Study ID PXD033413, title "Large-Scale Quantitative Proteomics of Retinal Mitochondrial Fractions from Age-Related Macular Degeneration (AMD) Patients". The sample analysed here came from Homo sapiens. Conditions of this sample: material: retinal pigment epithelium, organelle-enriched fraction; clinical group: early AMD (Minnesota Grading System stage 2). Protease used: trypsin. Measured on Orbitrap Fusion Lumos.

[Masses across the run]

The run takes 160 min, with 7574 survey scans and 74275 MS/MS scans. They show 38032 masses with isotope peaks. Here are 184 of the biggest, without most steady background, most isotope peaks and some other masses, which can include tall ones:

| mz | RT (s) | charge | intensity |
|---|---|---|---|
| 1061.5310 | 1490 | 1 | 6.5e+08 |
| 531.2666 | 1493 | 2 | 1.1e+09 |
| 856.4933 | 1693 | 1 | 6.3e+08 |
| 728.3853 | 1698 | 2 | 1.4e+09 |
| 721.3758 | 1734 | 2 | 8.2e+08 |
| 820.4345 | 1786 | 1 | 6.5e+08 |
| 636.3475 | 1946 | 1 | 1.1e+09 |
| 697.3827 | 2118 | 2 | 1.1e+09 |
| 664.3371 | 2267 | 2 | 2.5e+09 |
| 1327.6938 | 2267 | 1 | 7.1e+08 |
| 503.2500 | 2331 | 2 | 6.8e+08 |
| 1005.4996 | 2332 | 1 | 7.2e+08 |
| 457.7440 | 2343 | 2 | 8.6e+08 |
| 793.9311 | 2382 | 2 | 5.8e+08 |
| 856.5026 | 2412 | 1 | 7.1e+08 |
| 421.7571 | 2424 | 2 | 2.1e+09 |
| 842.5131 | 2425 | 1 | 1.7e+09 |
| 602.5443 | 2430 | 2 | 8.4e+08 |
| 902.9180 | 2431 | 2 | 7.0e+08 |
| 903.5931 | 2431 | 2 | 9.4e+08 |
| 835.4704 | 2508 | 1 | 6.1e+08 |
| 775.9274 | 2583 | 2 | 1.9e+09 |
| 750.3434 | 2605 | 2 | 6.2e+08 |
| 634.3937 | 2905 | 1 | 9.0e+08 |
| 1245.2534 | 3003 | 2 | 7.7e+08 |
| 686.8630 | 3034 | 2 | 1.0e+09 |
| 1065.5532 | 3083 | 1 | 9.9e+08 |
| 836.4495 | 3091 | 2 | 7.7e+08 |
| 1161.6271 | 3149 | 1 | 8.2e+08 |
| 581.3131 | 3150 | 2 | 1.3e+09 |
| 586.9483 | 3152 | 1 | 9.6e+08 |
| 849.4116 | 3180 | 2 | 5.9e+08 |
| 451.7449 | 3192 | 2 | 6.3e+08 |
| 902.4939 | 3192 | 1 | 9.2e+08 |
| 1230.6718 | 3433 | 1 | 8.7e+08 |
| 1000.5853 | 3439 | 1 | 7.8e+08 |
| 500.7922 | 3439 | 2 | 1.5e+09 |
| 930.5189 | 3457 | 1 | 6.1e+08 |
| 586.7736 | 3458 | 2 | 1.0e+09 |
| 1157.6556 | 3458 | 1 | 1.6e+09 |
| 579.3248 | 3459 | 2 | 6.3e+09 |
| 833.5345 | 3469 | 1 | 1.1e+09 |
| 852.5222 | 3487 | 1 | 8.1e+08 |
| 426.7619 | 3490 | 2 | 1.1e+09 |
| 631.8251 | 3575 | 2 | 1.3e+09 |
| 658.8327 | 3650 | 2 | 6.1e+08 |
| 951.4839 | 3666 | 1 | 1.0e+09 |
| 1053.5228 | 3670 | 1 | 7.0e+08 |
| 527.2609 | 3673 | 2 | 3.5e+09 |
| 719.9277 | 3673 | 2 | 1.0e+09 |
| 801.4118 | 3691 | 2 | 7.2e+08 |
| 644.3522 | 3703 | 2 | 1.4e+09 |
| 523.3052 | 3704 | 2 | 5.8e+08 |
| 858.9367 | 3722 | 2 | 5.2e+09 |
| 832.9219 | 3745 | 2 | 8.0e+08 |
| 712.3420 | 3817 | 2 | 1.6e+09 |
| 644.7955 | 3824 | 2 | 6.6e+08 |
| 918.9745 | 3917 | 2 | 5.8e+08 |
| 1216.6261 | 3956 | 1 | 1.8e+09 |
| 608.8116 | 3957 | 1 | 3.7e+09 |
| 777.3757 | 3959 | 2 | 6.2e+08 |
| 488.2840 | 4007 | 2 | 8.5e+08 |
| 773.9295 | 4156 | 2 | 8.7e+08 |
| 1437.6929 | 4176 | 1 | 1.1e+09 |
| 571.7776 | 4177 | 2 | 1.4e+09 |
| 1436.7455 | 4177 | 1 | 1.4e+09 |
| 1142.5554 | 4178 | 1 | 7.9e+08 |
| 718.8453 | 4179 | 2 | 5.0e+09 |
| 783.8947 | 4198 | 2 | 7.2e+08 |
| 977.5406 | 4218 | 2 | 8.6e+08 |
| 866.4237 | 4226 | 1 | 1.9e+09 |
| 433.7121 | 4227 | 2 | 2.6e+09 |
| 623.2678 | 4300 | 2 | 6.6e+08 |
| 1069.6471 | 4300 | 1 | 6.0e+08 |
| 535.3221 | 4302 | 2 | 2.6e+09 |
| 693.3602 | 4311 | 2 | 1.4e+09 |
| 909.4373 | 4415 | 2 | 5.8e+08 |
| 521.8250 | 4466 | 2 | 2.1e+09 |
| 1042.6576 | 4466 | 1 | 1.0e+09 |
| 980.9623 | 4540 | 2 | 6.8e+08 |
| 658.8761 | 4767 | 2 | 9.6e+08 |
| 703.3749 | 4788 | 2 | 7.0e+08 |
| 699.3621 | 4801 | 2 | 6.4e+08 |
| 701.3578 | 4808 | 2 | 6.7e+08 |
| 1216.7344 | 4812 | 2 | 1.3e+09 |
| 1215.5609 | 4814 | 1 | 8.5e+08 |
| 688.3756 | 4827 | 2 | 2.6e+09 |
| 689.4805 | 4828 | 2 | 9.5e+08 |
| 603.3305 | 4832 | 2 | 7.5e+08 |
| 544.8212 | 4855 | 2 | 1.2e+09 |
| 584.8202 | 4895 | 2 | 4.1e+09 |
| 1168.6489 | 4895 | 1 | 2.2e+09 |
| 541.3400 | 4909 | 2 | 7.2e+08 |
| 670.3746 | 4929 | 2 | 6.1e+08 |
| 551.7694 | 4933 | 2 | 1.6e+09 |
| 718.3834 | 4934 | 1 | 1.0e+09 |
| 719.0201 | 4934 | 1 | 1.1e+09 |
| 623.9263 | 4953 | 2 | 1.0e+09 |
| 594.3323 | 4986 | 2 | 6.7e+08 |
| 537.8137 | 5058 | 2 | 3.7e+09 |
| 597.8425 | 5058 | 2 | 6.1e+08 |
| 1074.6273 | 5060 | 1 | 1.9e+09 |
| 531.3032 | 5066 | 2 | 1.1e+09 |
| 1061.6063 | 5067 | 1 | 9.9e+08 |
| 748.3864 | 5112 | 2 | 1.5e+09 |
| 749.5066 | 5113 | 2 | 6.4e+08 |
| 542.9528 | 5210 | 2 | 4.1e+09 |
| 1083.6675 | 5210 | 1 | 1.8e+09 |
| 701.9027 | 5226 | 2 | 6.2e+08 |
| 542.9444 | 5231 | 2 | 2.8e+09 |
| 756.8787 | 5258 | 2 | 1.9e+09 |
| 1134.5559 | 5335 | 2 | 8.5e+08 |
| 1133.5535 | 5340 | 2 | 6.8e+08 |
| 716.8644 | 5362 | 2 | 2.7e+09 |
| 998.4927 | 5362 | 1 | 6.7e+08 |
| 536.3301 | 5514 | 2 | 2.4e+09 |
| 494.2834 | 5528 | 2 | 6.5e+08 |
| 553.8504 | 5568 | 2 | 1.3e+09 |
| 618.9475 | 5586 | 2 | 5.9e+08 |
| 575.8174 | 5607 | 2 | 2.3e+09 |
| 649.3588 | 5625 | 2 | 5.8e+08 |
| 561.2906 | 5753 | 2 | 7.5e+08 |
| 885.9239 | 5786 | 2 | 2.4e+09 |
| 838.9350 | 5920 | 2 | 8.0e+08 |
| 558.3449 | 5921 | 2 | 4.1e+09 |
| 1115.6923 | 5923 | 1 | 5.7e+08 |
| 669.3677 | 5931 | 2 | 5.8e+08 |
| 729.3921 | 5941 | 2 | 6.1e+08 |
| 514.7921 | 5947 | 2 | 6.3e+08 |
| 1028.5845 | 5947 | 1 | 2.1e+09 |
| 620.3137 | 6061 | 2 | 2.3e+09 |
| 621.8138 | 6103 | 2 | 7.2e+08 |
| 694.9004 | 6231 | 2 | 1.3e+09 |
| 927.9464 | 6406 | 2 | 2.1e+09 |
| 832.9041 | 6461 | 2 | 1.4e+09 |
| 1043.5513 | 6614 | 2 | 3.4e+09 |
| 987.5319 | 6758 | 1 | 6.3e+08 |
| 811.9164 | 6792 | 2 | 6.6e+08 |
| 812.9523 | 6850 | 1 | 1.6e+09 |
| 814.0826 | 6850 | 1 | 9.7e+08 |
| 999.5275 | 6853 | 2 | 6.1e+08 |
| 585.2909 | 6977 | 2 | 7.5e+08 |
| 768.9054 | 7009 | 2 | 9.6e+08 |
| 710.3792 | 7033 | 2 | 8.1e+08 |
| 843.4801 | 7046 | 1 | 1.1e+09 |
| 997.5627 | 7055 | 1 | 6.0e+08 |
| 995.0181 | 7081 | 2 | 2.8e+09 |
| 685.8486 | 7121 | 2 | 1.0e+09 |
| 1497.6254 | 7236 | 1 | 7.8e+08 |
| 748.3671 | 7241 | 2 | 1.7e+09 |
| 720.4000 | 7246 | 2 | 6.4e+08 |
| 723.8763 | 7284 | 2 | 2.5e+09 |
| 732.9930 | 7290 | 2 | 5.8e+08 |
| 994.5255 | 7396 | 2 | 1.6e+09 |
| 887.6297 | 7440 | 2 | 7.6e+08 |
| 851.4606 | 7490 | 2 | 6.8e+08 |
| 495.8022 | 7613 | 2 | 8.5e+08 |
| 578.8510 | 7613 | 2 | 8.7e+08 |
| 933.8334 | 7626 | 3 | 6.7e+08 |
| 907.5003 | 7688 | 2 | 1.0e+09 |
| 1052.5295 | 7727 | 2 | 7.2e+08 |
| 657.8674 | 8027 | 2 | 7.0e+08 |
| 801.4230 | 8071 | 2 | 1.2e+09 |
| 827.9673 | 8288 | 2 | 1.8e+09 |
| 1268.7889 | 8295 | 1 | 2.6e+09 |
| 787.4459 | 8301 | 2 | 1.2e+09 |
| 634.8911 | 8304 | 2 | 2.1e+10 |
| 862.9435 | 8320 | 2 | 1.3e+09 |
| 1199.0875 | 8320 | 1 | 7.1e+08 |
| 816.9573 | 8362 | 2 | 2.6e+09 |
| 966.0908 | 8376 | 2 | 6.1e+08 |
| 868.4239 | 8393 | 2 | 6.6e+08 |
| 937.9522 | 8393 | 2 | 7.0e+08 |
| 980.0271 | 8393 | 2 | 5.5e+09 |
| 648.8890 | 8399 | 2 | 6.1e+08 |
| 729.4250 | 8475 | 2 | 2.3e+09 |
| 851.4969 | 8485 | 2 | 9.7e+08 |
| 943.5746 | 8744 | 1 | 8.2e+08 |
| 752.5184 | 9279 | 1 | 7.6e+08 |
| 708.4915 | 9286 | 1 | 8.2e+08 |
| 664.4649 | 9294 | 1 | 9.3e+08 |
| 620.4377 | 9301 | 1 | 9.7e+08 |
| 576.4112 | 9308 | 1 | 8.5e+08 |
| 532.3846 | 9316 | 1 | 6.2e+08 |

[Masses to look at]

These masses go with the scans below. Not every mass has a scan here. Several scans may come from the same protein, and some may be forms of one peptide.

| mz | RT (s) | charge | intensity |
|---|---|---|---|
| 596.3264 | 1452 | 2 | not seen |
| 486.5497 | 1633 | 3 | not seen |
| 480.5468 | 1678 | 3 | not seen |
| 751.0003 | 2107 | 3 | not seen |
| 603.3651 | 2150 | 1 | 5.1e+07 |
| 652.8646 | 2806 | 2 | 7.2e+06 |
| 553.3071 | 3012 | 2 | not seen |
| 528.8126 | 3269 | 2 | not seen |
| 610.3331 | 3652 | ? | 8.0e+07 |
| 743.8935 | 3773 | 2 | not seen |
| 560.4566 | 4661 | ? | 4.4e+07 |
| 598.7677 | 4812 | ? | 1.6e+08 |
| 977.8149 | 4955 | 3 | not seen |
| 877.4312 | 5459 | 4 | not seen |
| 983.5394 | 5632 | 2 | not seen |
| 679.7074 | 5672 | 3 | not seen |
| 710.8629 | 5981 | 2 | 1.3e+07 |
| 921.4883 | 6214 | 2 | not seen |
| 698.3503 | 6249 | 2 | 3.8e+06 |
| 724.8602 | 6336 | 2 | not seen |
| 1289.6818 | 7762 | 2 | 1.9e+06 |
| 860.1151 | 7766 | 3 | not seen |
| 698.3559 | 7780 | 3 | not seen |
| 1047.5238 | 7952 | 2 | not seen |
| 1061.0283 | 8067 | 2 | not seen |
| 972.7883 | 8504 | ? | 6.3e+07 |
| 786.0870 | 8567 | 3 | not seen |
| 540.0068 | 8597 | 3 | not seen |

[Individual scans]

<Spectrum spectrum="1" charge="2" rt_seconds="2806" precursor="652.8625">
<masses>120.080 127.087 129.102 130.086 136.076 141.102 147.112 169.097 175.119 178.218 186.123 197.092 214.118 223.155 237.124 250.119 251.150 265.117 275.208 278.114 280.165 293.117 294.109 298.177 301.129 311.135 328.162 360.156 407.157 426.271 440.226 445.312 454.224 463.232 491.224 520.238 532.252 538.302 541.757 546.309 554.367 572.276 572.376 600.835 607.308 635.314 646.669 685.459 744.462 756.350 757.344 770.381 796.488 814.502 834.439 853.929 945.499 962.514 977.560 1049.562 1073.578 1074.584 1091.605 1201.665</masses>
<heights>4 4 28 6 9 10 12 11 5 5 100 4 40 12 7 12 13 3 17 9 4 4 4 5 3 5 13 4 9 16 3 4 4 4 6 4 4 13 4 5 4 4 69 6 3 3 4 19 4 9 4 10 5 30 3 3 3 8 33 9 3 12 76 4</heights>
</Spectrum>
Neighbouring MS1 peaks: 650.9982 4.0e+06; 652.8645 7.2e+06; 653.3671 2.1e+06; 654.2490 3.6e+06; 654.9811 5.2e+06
Peak labels: 147.11 -> y1 | 275.21 -> y2 | 572.38 -> y5 | 685.46 -> y6 | 814.50 -> y7 | 977.56 -> y8 | 1091.61 -> y9 | 546.31 -> y9++ | 214.12 -> b2 | 328.16 -> b3 | 491.22 -> b4 | 129.10 -> y1-H2O | 130.09 -> y1-NH3 | 554.37 -> y5-H2O | 796.49 -> y7-H2O | 1074.58 -> y9-NH3 | 197.09 -> b2-NH3 | 311.14 -> b3-NH3 | 186.12 -> a2 | 463.23 -> a4 | 250.12 -> int. NY-CO | 278.11 -> int. NY | 280.17 -> int. IPS-H2O | 298.18 -> int. IPS | 407.16 -> int. NYE | 426.27 -> int. PSLK | 520.24 -> int. NYEI | 136.08 -> immonium Y
ID: NVNYEIPSLKK (99%)

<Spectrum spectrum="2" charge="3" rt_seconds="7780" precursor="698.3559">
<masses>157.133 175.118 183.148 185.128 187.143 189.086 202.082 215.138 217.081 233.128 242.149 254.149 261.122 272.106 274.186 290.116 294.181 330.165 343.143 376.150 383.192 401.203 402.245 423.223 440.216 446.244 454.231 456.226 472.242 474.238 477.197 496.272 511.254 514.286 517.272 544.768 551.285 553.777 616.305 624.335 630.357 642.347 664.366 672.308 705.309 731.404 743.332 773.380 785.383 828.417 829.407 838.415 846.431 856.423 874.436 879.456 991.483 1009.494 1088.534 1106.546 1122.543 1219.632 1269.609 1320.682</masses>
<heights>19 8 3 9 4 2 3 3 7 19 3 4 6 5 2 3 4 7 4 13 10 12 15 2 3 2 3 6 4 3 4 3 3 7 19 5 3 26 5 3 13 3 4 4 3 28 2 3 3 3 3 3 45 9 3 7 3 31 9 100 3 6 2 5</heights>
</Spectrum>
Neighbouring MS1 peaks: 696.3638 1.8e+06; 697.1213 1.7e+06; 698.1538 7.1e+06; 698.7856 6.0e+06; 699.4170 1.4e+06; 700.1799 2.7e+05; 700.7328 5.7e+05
Peak labels: 175.12 -> y1 | 274.19 -> y2 | 402.25 -> y3 | 517.27 -> y4 | 630.36 -> y5 | 731.40 -> y6 | 846.43 -> y7 | 1009.49 -> y8 | 1106.55 -> y9 | 553.78 -> y9++ | 1219.63 -> y10 | 1320.68 -> y11 | 185.13 -> b2 | 401.20 -> b4 | 514.29 -> b5 | 642.35 -> b7 | 773.38 -> b8 | 874.44 -> b9 | 828.42 -> y7-H2O | 829.41 -> y7-NH3 | 991.48 -> y8-H2O | 1088.53 -> y9-H2O | 544.77 -> y9-H2O++ | 838.42 -> y15-NH3++ | 254.15 -> b3-H2O | 383.19 -> b4-H2O | 496.27 -> b5-H2O | 624.34 -> b7-H2O | 856.42 -> b9-H2O | 157.13 -> a2 | 187.14 -> int. TL-CO | 189.09 -> int. SE-CO | 215.14 -> int. TL | 217.08 -> int. SE | 233.13 -> int. PY-CO | 242.15 -> int. IAG | 261.12 -> int. PY | 272.11 -> int. GMT-H2O | 290.12 -> int. GMT | 330.17 -> int. LSE | 376.15 -> int. PYD | 477.20 -> int. PYDT | 705.31 -> int. PYDTLD
ID: ALSEIAGMTLPYDTLDQVR (99%)

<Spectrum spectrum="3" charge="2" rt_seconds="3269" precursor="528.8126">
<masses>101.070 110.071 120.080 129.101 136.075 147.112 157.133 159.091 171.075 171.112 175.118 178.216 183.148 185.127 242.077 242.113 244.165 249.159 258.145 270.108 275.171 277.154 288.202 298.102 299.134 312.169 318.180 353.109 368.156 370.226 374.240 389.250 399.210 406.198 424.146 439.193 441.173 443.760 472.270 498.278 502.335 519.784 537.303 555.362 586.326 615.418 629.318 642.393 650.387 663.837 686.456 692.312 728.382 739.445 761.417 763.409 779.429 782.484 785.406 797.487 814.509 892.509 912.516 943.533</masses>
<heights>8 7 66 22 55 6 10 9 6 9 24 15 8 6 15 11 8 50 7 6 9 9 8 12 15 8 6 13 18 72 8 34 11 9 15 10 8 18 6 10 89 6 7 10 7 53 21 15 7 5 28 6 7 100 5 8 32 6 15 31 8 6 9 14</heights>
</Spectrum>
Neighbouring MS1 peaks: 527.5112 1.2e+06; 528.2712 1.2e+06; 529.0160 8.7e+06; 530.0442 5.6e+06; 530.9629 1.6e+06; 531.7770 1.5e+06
Peak labels: 175.12 -> y1 | 288.20 -> y2 | 555.36 -> y5 | 739.45 -> y7 | 370.23 -> y7++ | 443.76 -> y8++ | 943.53 -> y9 | 472.27 -> y9++ | 171.11 -> b2 | 318.18 -> b3 | 242.11 -> int. SPG | 120.08 -> immonium F
ID: LGFSPGPILR (55%); else LGFPSGPILR (45%)
The order of two neighbouring residues is in doubt.

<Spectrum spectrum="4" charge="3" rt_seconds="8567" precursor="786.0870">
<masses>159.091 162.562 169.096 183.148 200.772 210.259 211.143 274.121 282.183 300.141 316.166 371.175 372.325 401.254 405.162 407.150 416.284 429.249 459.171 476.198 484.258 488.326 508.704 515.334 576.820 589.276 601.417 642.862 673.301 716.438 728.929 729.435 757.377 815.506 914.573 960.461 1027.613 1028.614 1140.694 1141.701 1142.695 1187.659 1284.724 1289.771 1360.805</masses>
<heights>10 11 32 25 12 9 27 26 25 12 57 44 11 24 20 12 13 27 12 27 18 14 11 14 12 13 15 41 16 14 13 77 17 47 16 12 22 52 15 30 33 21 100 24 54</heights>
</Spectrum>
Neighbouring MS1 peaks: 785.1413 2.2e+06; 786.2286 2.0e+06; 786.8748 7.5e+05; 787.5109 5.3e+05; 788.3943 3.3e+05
Peak labels: 1187.66 -> y10 | 1284.72 -> y11 | 642.86 -> y11++ | 274.12 -> b2 | 405.16 -> b3 | 476.20 -> b4 | 589.28 -> b5 | 757.38 -> b7 | 316.17 -> int. MAI | 371.18 -> int. PAMA | 484.26 -> int. PAMAI
ID: IC[Carbamidomethyl]MAIPAMAIPPLIMDTLEKK (90%)
Looks chimeric with: IPAFLNVVDIAGLVK, charge 2, m/z 784.97; its peaks: 211.14 -> b2 | 282.18 -> b3 | 416.28 -> y4 | 429.25 -> b4 | 1027.61 -> y10 | 1140.69 -> y11

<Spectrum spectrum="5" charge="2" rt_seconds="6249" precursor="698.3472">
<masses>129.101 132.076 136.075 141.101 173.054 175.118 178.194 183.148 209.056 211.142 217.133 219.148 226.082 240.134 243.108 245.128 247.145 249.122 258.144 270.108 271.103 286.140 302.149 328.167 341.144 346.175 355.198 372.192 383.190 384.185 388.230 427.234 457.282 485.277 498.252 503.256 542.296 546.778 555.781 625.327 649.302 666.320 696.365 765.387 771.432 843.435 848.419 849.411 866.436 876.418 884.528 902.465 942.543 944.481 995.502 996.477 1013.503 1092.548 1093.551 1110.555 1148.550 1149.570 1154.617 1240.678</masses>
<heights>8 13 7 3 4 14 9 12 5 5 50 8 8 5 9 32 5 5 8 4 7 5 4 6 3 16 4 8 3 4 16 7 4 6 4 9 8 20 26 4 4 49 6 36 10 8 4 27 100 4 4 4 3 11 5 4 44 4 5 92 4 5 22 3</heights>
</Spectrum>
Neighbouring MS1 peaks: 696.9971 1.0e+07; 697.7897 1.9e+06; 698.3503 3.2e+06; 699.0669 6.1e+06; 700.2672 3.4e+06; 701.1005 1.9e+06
Peak labels: 175.12 -> y1 | 388.23 -> y3 | 503.26 -> y4 | 666.32 -> y5 | 765.39 -> y6 | 866.44 -> y7 | 1013.50 -> y8 | 1110.56 -> y9 | 555.78 -> y9++ | 173.05 -> b2 | 286.14 -> b3 | 383.19 -> b4 | 848.42 -> y7-H2O | 849.41 -> y7-NH3 | 996.48 -> y8-NH3 | 498.25 -> y8-H2O++ | 1092.55 -> y9-H2O | 546.78 -> y9-H2O++ | 876.42 -> b8-NH3 | 258.14 -> a3 | 355.20 -> a4 | 183.15 -> int. IP-CO | 211.14 -> int. IP | 217.13 -> int. PF-CO | 245.13 -> int. PF | 249.12 -> int. FT | 328.17 -> int. PFT-H2O | 346.18 -> int. PFT | 136.08 -> immonium Y | 1093.55 -> y9-H2O isotope
ID: N[Deamidated]GIPFTVYDNVR (98%)

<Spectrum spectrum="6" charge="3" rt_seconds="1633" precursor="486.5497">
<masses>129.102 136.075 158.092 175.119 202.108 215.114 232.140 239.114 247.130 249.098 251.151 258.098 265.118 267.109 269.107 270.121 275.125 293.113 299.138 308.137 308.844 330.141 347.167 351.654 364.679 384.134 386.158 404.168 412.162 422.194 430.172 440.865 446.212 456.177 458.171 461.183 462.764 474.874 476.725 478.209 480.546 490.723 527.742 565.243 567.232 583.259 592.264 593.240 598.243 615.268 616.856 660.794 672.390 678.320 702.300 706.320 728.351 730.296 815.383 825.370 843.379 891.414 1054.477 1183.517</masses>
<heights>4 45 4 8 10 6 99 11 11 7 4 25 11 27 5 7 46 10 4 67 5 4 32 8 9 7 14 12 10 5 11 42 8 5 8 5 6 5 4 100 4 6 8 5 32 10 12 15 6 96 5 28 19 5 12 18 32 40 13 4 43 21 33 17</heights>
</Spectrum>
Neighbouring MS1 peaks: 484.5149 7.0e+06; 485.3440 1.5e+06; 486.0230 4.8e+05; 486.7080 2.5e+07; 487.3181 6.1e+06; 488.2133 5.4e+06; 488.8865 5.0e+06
Peak labels: 175.12 -> y1 | 232.14 -> y2 | 347.17 -> y3 | 478.21 -> y4 | 615.27 -> y5 | 308.14 -> y5++ | 728.35 -> y6 | 364.68 -> y6++ | 891.41 -> y7 | 446.21 -> y7++ | 1054.48 -> y8 | 527.74 -> y8++ | 1183.52 -> y9 | 592.26 -> y9++ | 660.79 -> y10++ | 440.87 -> y10+++ | 275.13 -> b2 | 404.17 -> b3 | 567.23 -> b4 | 730.30 -> b5 | 843.38 -> b6 | 422.19 -> b6++ | 490.72 -> b7++ | 158.09 -> y1-NH3 | 215.11 -> y2-NH3 | 330.14 -> y3-NH3 | 461.18 -> y4-NH3 | 598.24 -> y5-NH3 | 583.26 -> y9-H2O++ | 386.16 -> b3-H2O | 825.37 -> b6-H2O | 247.13 -> a2 | 702.30 -> a5 | 815.38 -> a6 | 480.55 -> precursor-H2O+++ | 239.11 -> int. HE-CO | 249.10 -> int. HE-H2O | 251.15 -> int. LH | 265.12 -> int. EY-CO | 267.11 -> int. HE | 269.11 -> int. HM | 293.11 -> int. EY | 384.13 -> int. HMD | 412.16 -> int. HEY-H2O | 430.17 -> int. HEY | 456.18 -> int. EYY | 593.24 -> int. HEYY | 136.08 -> immonium Y
ID: HHEYYLHMDGR (99%)

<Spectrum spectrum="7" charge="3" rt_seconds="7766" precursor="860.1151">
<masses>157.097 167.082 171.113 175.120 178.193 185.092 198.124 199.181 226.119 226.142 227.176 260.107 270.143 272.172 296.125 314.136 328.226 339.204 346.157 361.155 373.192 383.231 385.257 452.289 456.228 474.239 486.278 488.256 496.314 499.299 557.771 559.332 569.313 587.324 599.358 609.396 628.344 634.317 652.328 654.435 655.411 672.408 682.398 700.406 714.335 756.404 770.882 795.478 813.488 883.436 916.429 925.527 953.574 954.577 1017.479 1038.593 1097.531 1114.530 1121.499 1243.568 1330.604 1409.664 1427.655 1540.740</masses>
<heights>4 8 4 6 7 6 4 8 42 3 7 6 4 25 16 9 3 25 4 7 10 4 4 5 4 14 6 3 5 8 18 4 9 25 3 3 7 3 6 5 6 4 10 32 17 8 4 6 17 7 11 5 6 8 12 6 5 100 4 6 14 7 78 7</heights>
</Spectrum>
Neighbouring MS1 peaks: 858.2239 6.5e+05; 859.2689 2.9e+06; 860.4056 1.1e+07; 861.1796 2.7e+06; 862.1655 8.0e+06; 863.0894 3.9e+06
Peak labels: 175.12 -> y1 | 272.17 -> y2 | 385.26 -> y3 | 499.30 -> y4 | 628.34 -> y5 | 756.40 -> y6 | 916.43 -> y7 | 1017.48 -> y8 | 1114.53 -> y9 | 557.77 -> y9++ | 1243.57 -> y10 | 1330.60 -> y11 | 1427.66 -> y12 | 714.34 -> y12++ | 1540.74 -> y13 | 770.88 -> y13++ | 883.44 -> y15++ | 227.18 -> b2 | 328.23 -> b3 | 488.26 -> b4 | 587.32 -> b5 | 700.41 -> b6 | 813.49 -> b7 | 1038.59 -> b9 | 1409.66 -> y12-H2O | 569.31 -> b5-H2O | 682.40 -> b6-H2O | 795.48 -> b7-H2O | 199.18 -> a2 | 559.33 -> a5 | 672.41 -> a6 | 157.10 -> int. PS-CO | 167.08 -> int. PS-H2O | 185.09 -> int. PS | 198.12 -> int. PQ-CO | 226.12 -> int. PQ | 260.11 -> int. C[Carbamidomethyl]V | 296.13 -> int. PSE-H2O | 314.14 -> int. PSE | 339.20 -> int. LPQ | 361.16 -> int. TC[Carbamidomethyl]V | 373.19 -> int. C[Carbamidomethyl]VL | 452.29 -> int. LLPQ | 474.24 -> int. LTC[Carbamidomethyl]V | 486.28 -> int. C[Carbamidomethyl]VLL | 652.33 -> int. PQLPSE
ID: ILTC[Carbamidomethyl]VLLPQLPSEPTC[Carbamidomethyl]QENLPR (99%)

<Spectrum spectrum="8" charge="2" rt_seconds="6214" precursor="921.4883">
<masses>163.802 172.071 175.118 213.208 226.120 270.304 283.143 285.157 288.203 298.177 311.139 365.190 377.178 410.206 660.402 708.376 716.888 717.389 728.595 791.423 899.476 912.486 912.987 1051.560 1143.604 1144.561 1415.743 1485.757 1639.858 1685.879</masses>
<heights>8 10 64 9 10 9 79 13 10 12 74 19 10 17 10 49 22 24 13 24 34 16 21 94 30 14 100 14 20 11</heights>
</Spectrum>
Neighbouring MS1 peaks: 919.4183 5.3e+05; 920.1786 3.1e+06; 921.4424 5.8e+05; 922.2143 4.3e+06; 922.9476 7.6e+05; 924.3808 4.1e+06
Peak labels: 175.12 -> y1 | 288.20 -> y2 | 660.40 -> y6 | 1051.56 -> y9 | 716.89 -> y12++ | 311.14 -> b2 | 410.21 -> b3 | 791.42 -> b6 | 1415.74 -> y12-NH3 | 708.38 -> y12-NH3++ | 283.14 -> a2 | 912.49 -> precursor-H2O++ | 226.12 -> int. PQ | 717.39 -> y12++ isotope | 912.99 -> precursor-H2O++ isotope
ID: FYVPQRPYMTLGTLR (90%)

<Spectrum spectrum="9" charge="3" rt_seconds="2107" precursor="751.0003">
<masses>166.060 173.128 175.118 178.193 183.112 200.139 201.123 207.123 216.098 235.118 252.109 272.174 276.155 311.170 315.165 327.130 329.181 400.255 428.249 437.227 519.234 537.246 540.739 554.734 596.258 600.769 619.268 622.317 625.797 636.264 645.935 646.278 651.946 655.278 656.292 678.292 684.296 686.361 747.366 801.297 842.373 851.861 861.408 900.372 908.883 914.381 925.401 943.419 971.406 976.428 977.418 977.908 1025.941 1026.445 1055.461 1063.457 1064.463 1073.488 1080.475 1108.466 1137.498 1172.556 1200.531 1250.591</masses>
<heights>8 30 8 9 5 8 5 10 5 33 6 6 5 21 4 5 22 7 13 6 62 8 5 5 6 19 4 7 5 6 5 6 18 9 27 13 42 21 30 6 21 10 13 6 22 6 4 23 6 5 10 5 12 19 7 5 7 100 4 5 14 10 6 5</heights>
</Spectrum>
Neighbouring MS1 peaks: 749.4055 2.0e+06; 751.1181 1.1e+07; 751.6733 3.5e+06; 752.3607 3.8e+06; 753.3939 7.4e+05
Peak labels: 175.12 -> y1 | 519.23 -> y4 | 656.29 -> y5 | 842.37 -> y6 | 943.42 -> y7 | 1080.48 -> y8 | 540.74 -> y8++ | 1137.50 -> y9 | 1250.59 -> y10 | 625.80 -> y10++ | 851.86 -> y13++ | 908.88 -> y14++ | 977.42 -> y15++ | 651.95 -> y15+++ | 1025.94 -> y16++ | 684.30 -> y16+++ | 201.12 -> b2 | 925.40 -> y7-H2O | 1063.46 -> y8-NH3 | 900.37 -> y14-NH3++ | 1073.49 -> y17-H2O++ | 183.11 -> b2-H2O | 646.28 -> b11-NH3++ | 173.13 -> a2 | 207.12 -> int. PH-CO | 235.12 -> int. PH | 252.11 -> int. HN | 801.30 -> int. PHNC[Carbamidomethyl]YE | 1026.45 -> y16++ isotope
ID: SIPHNC[Carbamidomethyl]YEIGHTWHPSC[Carbamidomethyl]R (99%)
Looks chimeric with: LSQVPDNPPDYQK, charge 2, m/z 750.87; its peaks: 329.18 -> b3 | 428.25 -> b4 | 747.37 -> y6 | 861.41 -> y7 | 976.43 -> y8 | 1172.56 -> y10

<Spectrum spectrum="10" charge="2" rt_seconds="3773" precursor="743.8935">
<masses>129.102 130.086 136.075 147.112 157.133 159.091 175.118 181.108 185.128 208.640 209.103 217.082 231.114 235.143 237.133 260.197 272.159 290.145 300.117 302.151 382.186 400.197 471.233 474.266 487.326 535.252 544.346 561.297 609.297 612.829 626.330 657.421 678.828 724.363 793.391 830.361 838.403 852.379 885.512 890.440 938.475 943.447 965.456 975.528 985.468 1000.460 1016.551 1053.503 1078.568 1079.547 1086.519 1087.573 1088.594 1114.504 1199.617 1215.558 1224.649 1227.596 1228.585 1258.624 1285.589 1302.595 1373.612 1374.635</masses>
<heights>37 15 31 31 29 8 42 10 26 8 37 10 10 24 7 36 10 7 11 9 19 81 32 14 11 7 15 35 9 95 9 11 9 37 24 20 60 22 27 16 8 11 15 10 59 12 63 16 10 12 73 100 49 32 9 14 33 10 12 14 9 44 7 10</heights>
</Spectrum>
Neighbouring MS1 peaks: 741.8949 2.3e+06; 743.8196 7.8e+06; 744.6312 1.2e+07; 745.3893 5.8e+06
Peak labels: 147.11 -> y1 | 260.20 -> y2 | 487.33 -> y4 | 544.35 -> y5 | 657.42 -> y6 | 885.51 -> y8 | 1016.55 -> y9 | 1087.57 -> y10 | 1224.65 -> y11 | 612.83 -> y11++ | 400.20 -> b3 | 471.23 -> b4 | 830.36 -> b7 | 943.45 -> b8 | 1000.46 -> b9 | 1114.50 -> b10 | 1227.60 -> b11 | 129.10 -> y1-H2O | 130.09 -> y1-NH3 | 382.19 -> b3-H2O | 235.14 -> a2 | 1086.52 -> a10 | 181.11 -> int. HA-CO | 209.10 -> int. HA | 237.13 -> int. VH | 136.08 -> immonium Y
ID: YVHAMNNLGNILK (99%)

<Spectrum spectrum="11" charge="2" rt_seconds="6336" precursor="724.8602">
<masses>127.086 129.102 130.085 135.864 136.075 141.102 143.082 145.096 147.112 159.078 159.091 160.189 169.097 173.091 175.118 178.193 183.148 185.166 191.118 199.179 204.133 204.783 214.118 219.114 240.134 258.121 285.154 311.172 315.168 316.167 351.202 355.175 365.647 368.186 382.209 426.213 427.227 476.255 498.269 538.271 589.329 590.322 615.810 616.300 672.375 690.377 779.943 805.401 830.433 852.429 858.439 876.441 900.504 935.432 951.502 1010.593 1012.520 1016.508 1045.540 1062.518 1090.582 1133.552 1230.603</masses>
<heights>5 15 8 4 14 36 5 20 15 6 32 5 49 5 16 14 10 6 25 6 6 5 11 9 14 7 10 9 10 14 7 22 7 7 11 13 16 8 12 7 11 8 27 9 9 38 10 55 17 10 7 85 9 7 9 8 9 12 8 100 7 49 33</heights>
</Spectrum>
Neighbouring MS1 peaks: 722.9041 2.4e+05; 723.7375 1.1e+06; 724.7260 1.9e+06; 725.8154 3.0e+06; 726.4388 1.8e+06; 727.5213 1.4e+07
Peak labels: 175.12 -> y1 | 589.33 -> y5 | 690.38 -> y6 | 805.40 -> y7 | 876.44 -> y8 | 1062.52 -> y9 | 1133.55 -> y10 | 1230.60 -> y11 | 615.81 -> y11++ | 219.11 -> b2 | 316.17 -> b3 | 672.38 -> y6-H2O | 858.44 -> y8-H2O | 191.12 -> a2 | 141.10 -> int. PA-CO | 169.10 -> int. PA | 258.12 -> int. AW | 355.18 -> int. PAW | 426.21 -> int. PAWA | 159.09 -> immonium W
ID: AFPAWADTSVLS[Formyl]R (45%); else AFPAWADTS[Formyl]VLSR (40%); else other (15%)
The doubt is over which residue is modified.

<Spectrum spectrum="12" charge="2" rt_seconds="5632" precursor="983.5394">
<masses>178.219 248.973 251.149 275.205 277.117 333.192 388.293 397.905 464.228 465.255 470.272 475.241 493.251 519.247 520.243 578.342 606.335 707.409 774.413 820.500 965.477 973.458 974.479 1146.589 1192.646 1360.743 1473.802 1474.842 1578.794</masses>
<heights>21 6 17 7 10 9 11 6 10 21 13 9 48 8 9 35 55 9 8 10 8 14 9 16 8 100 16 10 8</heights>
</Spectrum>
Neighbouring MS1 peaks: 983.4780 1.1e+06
Peak labels: 275.21 -> y2 | 388.29 -> y3 | 707.41 -> y6 | 820.50 -> y7 | 1192.65 -> y11 | 1360.74 -> y13 | 493.25 -> b6 | 606.34 -> b7 | 774.41 -> b9 | 1146.59 -> b13 | 1578.79 -> b17 | 475.24 -> b6-H2O | 465.26 -> a6 | 578.34 -> a7 | 251.15 -> int. HL
ID: GAVGAHLPASGLDIFGDLKK (90%)

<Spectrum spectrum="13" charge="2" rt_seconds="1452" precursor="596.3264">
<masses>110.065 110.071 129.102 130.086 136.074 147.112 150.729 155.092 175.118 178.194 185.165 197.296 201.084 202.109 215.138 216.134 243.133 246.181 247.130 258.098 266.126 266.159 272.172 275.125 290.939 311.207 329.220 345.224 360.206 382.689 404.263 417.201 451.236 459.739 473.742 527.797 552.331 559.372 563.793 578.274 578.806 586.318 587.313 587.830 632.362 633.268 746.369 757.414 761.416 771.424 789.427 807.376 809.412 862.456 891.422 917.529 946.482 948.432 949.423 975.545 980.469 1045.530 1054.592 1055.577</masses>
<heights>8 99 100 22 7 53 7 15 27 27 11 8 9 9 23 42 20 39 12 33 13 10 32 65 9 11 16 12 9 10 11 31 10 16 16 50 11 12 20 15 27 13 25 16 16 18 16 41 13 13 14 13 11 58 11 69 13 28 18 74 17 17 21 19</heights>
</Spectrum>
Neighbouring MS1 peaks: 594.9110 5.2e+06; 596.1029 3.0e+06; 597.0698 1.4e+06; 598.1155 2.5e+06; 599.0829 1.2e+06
Peak labels: 147.11 -> y1 | 246.18 -> y2 | 559.37 -> y5 | 789.43 -> y7 | 917.53 -> y8 | 1054.59 -> y9 | 527.80 -> y9++ | 275.13 -> b2 | 633.27 -> b5 | 746.37 -> b6 | 417.20 -> b7++ | 946.48 -> b8 | 473.74 -> b8++ | 1045.53 -> b9 | 129.10 -> y1-H2O | 130.09 -> y1-NH3 | 771.42 -> y7-H2O | 247.13 -> a2 | 587.31 -> precursor-H2O++ | 110.07 -> immonium H
ID: HHKDDISIVK (99%)

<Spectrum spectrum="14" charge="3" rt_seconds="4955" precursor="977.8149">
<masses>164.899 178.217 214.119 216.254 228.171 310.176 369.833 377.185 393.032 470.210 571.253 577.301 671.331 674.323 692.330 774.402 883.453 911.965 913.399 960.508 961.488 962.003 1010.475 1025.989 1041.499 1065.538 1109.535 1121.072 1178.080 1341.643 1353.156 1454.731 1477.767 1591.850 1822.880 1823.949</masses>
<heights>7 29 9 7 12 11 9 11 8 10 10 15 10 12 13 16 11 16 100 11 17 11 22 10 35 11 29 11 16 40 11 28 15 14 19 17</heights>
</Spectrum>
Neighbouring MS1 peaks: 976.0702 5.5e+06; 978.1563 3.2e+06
Peak labels: 310.18 -> y2 | 470.21 -> y3 | 571.25 -> y4 | 913.40 -> y7 | 1041.50 -> y8 | 1341.64 -> y11 | 671.33 -> y11++ | 1454.73 -> y12 | 883.45 -> y15++ | 911.97 -> y16++ | 961.49 -> y17++ | 1178.08 -> y21++ | 228.17 -> b2 | 577.30 -> b5 | 692.33 -> b6 | 1010.48 -> b9 | 1109.54 -> b10 | 1477.77 -> b14 | 674.32 -> b6-H2O | 214.12 -> int. NV
ID: VKGYEN[Deamidated]GNFVGPTIISNVKPNMTC[Carbamidomethyl]YK (95%)

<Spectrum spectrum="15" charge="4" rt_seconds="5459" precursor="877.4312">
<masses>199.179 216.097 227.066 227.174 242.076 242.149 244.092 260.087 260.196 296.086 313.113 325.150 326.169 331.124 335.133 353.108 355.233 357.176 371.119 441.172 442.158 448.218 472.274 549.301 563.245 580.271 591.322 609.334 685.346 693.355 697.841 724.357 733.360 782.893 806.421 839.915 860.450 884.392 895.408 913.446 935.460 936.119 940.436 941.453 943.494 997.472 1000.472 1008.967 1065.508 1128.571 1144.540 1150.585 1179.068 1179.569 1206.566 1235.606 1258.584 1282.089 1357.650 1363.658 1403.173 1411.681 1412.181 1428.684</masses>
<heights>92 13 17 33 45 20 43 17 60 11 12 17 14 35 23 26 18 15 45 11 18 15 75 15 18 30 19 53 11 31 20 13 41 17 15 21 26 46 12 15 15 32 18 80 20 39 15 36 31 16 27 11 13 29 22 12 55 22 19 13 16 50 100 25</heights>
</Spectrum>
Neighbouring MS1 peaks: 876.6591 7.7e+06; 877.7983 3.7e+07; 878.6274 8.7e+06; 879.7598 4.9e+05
Peak labels: 260.20 -> y2 | 472.27 -> y4 | 609.33 -> y5 | 724.36 -> y6 | 884.39 -> y7 | 997.47 -> y8 | 1144.54 -> y9 | 1258.58 -> y10 | 1357.65 -> y11 | 1428.68 -> y12 | 940.44 -> y16++ | 1008.97 -> y17++ | 1065.51 -> y18++ | 1179.07 -> y20++ | 1235.61 -> y21++ | 1411.68 -> y25++ | 941.45 -> y25+++ | 227.17 -> b2 | 355.23 -> b3 | 685.35 -> b7 | 591.32 -> y5-H2O | 1403.17 -> y25-NH3++ | 199.18 -> a2 | 216.10 -> int. SGA | 242.08 -> int. DSG-H2O | 242.15 -> int. LQ | 244.09 -> int. QD | 260.09 -> int. DSG | 313.11 -> int. QDS-H2O | 326.17 -> int. PDI | 331.12 -> int. QDS | 357.18 -> int. LQD | 580.27 -> int. PD[Dehydrated]GTLN | 1179.57 -> y20++ isotope | 1412.18 -> y25++ isotope
ID: LLQDSGAPD[Dehydrated]GTLNIIHGQHEAVNFIC[Carbamidomethyl]DHPDIK (60%); else LLQDSGAPDGT[Dehydrated]LNIIHGQHEAVNFIC[Carbamidomethyl]DHPDIK (25%); else other (15%)
The doubt is over which residue is modified.

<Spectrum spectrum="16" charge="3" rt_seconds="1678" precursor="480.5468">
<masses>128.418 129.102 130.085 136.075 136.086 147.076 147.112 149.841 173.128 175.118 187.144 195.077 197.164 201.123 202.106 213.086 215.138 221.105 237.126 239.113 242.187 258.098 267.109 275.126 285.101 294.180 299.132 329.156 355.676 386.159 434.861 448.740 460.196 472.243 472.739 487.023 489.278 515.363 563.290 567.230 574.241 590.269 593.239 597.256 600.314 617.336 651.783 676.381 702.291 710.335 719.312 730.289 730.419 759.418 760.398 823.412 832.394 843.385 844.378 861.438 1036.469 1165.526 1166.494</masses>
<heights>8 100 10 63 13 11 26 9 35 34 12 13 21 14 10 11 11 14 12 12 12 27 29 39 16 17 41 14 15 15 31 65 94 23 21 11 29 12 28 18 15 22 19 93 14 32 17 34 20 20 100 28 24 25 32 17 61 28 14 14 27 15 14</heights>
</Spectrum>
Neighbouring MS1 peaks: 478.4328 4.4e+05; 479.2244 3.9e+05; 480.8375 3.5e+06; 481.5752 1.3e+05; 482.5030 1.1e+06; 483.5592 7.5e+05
Against scan 6, the neutral mass is about 18.01 Da lighter. Recurring here: that scan's b2, b4, b5, b6 and y1. Moved by the same mass, divided by the ion's charge: scan 6's y3 to 329.16, y4 to 460.20, y5 to 597.26, y5++ to 299.13, y6 to 710.34.
Peak labels: 175.12 -> y1 | 329.16 -> y3 | 460.20 -> y4 | 597.26 -> y5 | 299.13 -> y5++ | 710.34 -> y6 | 355.68 -> y6++ | 1036.47 -> y8 | 1165.53 -> y9 | 651.78 -> y10++ | 434.86 -> y10+++ | 275.13 -> b2 | 567.23 -> b4 | 730.29 -> b5 | 843.39 -> b6 | 386.16 -> b3-H2O | 593.24 -> int. HEYY | 136.08 -> immonium Y
ID: HHEYYLHMD[Dehydrated]GR (85%); else other (15%)

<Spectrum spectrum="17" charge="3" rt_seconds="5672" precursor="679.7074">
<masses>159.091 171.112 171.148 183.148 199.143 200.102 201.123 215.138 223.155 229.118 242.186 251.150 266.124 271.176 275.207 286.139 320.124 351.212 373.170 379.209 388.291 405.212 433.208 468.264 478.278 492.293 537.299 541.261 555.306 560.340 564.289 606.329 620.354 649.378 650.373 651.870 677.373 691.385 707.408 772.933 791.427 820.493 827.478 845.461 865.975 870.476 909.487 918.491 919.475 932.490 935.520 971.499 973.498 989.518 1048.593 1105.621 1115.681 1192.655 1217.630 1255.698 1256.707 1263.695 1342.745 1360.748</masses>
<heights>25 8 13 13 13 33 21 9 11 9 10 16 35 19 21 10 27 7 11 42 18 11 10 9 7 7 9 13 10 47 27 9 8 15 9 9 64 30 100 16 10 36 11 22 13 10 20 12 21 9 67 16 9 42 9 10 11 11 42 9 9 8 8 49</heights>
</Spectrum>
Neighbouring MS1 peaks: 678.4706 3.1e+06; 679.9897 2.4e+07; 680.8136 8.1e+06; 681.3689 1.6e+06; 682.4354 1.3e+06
Against scan 12, this peptide measures about 71.04 Da heavier. Shared peaks include scan 12's y2, y3, y6, y7, y11 and y13. Moved by the same mass: scan 12's b6 to 564.29 (b7 here), b7 to 677.37 (b8 here), b9 to 845.46 (b10 here), b13 to 1217.63 (b14 here).
Peak labels: 275.21 -> y2 | 388.29 -> y3 | 560.34 -> y5 | 707.41 -> y6 | 820.49 -> y7 | 935.52 -> y8 | 468.26 -> y8++ | 1048.59 -> y9 | 1105.62 -> y10 | 1192.66 -> y11 | 1263.70 -> y12 | 1360.75 -> y13 | 200.10 -> b3 | 564.29 -> b7 | 677.37 -> b8 | 845.46 -> b10 | 932.49 -> b11 | 989.52 -> b12 | 1217.63 -> b14 | 918.49 -> y8-NH3 | 1342.75 -> y13-H2O | 971.50 -> b12-H2O | 649.38 -> a8 | 171.11 -> int. AV | 201.12 -> int. LD-CO | 223.16 -> int. HL-CO | 229.12 -> int. LD | 242.19 -> int. LK | 251.15 -> int. HL | 266.12 -> int. GAH | 286.14 -> int. GLD | 320.12 -> int. FGD | 373.17 -> int. SGLD | 433.21 -> int. DIFG | 541.26 -> int. PASGLD
ID: AGAVGAHLPASGLDIFGDLKK (99%)
Looks chimeric with: LQHIQAPLSWELVRPHIYGYAVK, charge 4, m/z 680.38; its peaks: 379.21 -> b3 | 492.29 -> b4 | 537.30 -> y5 | 620.35 -> b5 | 691.39 -> b6

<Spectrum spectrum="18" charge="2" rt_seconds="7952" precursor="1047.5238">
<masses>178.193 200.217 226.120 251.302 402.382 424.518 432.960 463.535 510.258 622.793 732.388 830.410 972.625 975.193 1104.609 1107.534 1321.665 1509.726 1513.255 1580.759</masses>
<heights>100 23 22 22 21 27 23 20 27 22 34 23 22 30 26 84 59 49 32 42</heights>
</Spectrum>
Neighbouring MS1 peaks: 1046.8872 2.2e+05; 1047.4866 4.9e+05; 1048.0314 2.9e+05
Compared with scan 2, the neutral mass is about 0.99 Da heavier. Moved by the same mass: that scan's y6 to 732.39, y9 to 1107.53, y11 to 1321.67.
Peak labels: 732.39 -> y6 | 1107.53 -> y9 | 1321.67 -> y11 | 1509.73 -> y13 | 1580.76 -> y14
ID: ALSEIAGMTLPYDTLDQ[Deamidated]VR (85%); else other (15%)

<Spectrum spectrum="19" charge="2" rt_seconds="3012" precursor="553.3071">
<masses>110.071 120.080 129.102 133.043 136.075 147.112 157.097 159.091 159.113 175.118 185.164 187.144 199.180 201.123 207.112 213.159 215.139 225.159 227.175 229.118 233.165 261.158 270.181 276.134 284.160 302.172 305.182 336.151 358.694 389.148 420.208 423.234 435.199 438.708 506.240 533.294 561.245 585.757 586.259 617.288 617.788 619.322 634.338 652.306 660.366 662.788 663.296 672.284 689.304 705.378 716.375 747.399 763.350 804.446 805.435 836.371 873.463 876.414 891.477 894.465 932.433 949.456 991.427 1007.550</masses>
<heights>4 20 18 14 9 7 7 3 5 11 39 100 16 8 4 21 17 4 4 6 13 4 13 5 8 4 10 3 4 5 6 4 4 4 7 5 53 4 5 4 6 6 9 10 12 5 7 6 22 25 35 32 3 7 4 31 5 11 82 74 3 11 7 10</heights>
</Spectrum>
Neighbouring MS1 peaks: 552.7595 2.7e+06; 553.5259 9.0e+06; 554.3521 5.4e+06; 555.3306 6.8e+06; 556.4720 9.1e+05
Peak labels: 147.11 -> y1 | 305.18 -> y3 | 420.21 -> y4 | 533.29 -> y5 | 634.34 -> y6 | 705.38 -> y7 | 804.45 -> y8 | 891.48 -> y9 | 215.14 -> b2 | 302.17 -> b3 | 129.10 -> y1-H2O | 873.46 -> y9-H2O | 284.16 -> b3-H2O | 187.14 -> a2
ID: TISVATLDGTK (99%)
Looks chimeric with: VLFSSNGGVVK, charge 2, m/z 553.81; its peaks: 213.16 -> b2 | 660.37 -> y7 | 747.40 -> y8 | 894.47 -> y9 | 1007.55 -> y10

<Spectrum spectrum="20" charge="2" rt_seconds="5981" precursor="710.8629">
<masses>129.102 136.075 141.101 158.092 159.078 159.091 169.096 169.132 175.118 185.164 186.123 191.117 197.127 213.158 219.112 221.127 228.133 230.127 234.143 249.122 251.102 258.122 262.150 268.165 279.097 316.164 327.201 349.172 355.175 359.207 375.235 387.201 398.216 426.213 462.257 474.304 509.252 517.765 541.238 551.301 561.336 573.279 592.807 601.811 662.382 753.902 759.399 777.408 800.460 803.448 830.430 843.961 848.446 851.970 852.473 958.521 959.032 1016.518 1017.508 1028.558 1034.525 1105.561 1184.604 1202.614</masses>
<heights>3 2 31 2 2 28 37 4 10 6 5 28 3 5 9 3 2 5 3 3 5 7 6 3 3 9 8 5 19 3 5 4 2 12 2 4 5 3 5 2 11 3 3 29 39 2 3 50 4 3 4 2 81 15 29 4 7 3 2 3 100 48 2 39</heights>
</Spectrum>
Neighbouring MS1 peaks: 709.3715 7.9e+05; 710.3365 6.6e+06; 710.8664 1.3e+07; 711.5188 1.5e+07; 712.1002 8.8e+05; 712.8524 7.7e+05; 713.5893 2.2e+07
Peak labels: 175.12 -> y1 | 262.15 -> y2 | 375.24 -> y3 | 474.30 -> y4 | 561.34 -> y5 | 662.38 -> y6 | 777.41 -> y7 | 848.45 -> y8 | 1034.53 -> y9 | 517.77 -> y9++ | 1105.56 -> y10 | 1202.61 -> y11 | 601.81 -> y11++ | 219.11 -> b2 | 316.16 -> b3 | 387.20 -> b4 | 573.28 -> b5 | 158.09 -> y1-NH3 | 759.40 -> y7-H2O | 830.43 -> y8-H2O | 1016.52 -> y9-H2O | 1017.51 -> y9-NH3 | 509.25 -> y9-NH3++ | 1184.60 -> y11-H2O | 592.81 -> y11-H2O++ | 191.12 -> a2 | 359.21 -> a4 | 141.10 -> int. PA-CO | 169.10 -> int. PA | 185.16 -> int. VL-CO | 213.16 -> int. VL | 230.13 -> int. AW-CO | 258.12 -> int. AW | 355.18 -> int. PAW | 426.21 -> int. PAWA | 541.24 -> int. PAWAD | 159.09 -> immonium W
ID: AFPAWADTSVLSR (99%)

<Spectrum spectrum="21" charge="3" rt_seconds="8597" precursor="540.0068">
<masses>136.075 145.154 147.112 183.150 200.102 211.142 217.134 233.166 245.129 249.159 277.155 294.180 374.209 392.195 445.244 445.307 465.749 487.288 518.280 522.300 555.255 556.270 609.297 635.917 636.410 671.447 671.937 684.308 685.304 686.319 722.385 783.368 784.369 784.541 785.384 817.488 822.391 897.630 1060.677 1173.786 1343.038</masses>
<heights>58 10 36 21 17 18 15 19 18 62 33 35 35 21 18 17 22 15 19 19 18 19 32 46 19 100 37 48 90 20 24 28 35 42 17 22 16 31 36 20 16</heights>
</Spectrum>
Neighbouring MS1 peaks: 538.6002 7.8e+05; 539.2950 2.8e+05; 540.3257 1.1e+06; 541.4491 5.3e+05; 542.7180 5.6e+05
Peak labels: 147.11 -> y1 | 671.45 -> y6 | 784.54 -> y7 | 897.63 -> y8 | 1060.68 -> y9 | 1173.79 -> y10 | 635.92 -> y11++ | 277.16 -> b2 | 445.24 -> b4 | 249.16 -> a2 | 374.21 -> int. PLY | 487.29 -> int. PLYL | 136.08 -> immonium Y
ID: IYAPLYLIAAILRK (99%)

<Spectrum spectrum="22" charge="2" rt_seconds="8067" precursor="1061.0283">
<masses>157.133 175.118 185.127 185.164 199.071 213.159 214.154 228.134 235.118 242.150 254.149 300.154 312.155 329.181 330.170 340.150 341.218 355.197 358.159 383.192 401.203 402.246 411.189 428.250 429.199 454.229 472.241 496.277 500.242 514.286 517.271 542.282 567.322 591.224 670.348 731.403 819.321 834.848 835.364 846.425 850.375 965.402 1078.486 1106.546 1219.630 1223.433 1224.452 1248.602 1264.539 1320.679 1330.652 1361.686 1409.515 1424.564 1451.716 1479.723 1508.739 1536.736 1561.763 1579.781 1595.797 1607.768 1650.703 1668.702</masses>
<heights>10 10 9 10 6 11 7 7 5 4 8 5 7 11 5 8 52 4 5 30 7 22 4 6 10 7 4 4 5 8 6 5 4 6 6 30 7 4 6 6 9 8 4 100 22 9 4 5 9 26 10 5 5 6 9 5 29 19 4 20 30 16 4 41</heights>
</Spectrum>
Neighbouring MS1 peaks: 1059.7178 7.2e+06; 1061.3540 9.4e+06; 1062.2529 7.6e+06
Peak labels: 175.12 -> y1 | 402.25 -> y3 | 517.27 -> y4 | 731.40 -> y6 | 846.43 -> y7 | 1106.55 -> y9 | 1219.63 -> y10 | 1320.68 -> y11 | 1451.72 -> y12 | 1508.74 -> y13 | 1579.78 -> y14 | 185.13 -> b2 | 300.15 -> b3 | 429.20 -> b4 | 542.28 -> b5 | 670.35 -> b7 | 500.24 -> y4-NH3 | 1561.76 -> y14-H2O | 411.19 -> b4-H2O | 157.13 -> a2 | 401.20 -> a4 | 514.29 -> a5 | 228.13 -> int. QV | 242.15 -> int. IAG | 340.15 -> int. LS[Formyl]E-H2O | 358.16 -> int. LS[Formyl]E
ID: ALS[Formyl]EIAGMTLPYDTLDQVR (35%); else [Formyl]-ALSEIAGMTLPYDTLDQVR (5%); else other (60%)
The doubt is over which residue is modified.

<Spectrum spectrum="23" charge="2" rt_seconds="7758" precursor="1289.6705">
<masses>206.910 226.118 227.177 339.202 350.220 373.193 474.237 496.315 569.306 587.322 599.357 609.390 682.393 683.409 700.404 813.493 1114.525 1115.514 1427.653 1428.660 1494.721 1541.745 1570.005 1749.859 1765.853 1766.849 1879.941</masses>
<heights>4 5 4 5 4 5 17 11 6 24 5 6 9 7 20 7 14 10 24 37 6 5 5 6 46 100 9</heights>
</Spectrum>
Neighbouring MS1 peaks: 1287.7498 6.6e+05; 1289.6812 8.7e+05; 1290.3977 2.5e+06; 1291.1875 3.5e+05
Same neutral mass as scan 7, in a different charge state and at about the same time. Shared peaks include scan 7's b2, b5, b6, b7, y9 and y12.
Peak labels: 1114.53 -> y9 | 1427.65 -> y12 | 1765.85 -> y15 | 227.18 -> b2 | 587.32 -> b5 | 700.40 -> b6 | 813.49 -> b7 | 569.31 -> b5-H2O | 682.39 -> b6-H2O | 339.20 -> int. LPQ | 373.19 -> int. C[Carbamidomethyl]VL | 474.24 -> int. LTC[Carbamidomethyl]V | 1428.66 -> y12 isotope
ID: ILTC[Carbamidomethyl]VLLPQLPSEPTC[Carbamidomethyl]QENLPR (90%)

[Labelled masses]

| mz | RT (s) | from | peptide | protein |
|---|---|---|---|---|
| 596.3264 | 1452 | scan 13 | HHKDDISIVK | MTIF2 |
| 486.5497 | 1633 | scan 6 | HHEYYLHMDGR | ABCD3 |
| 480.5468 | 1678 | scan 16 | HHEYYLHMD[Dehydrated]GR | ABCD3 |
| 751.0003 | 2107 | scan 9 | SIPHNC[Carbamidomethyl]YEIGHTWHPSC[Carbamidomethyl]R | TMEM135 |
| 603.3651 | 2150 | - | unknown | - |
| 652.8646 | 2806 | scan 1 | NVNYEIPSLKK | CDK5RAP3 |
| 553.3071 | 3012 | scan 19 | TISVATLDGTK | VLDLR |
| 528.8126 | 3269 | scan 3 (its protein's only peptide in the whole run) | LGFSPGPILR (uncertain) | LEMD1, if the peptide is right (rests on one peptide) |
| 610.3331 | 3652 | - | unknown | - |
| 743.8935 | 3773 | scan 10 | YVHAMNNLGNILK | TMTC4 |
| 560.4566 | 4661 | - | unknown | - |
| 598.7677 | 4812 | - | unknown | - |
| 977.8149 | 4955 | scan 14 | VKGYEN[Deamidated]GNFVGPTIISNVKPNMTC[Carbamidomethyl]YK | ALDH6A1 |
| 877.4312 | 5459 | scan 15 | LLQDSGAPD[Dehydrated]GTLNIIHGQHEAVNFIC[Carbamidomethyl]DHPDIK (site uncertain) | ALDH6A1 |
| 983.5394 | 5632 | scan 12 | GAVGAHLPASGLDIFGDLKK | SEC11C |
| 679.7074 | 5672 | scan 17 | AGAVGAHLPASGLDIFGDLKK | SEC11C |
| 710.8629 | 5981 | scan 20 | AFPAWADTSVLSR | ALDH6A1 |
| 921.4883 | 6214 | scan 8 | FYVPQRPYMTLGTLR | ABCD3 |
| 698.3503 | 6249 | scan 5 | N[Deamidated]GIPFTVYDNVR | ADHFE1 |
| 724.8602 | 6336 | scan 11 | AFPAWADTSVLS[Formyl]R (site uncertain) | ALDH6A1 |
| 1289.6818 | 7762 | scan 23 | ILTC[Carbamidomethyl]VLLPQLPSEPTC[Carbamidomethyl]QENLPR | LRRC1 |
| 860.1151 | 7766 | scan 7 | ILTC[Carbamidomethyl]VLLPQLPSEPTC[Carbamidomethyl]QENLPR | LRRC1 |
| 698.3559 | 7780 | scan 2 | ALSEIAGMTLPYDTLDQVR | NDUFS1 |
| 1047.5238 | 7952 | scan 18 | ALSEIAGMTLPYDTLDQ[Deamidated]VR | NDUFS1 |
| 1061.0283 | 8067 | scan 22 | ALS[Formyl]EIAGMTLPYDTLDQVR (only a guess) | NDUFS1, if the peptide is right |
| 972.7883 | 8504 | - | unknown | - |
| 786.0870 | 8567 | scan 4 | IC[Carbamidomethyl]MAIPAMAIPPLIMDTLEKK | SFXN3 |
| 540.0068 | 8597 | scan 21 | IYAPLYLIAAILRK | TMEM135 |

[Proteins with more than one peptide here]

- Scans 6, 8 and 16: 2 peptides of ATP-binding cassette sub-family D member 3 (ABCD3, P28288). These scans cover residues 506-520 and 632-642 of its 659 residues.
- Scans 9 and 21: 2 peptides of Transmembrane protein 135 (TMEM135, Q86UB9). These scans cover residues 7-24 and 41-54 of its 458 residues.
- Scans 11, 14, 15 and 20: 3 peptides of Methylmalonate-semialdehyde/malonate-semialdehyde dehydrogenase [acylating], mitochondrial (ALDH6A1, Q02252). These scans cover residues 89-101, 224-255 and 390-415 of its 535 residues.
- Scans 12 and 17: 2 peptides of Signal peptidase complex catalytic subunit SEC11C (SEC11C, Q9BY50). These scans cover residues 4-24 of its 192 residues.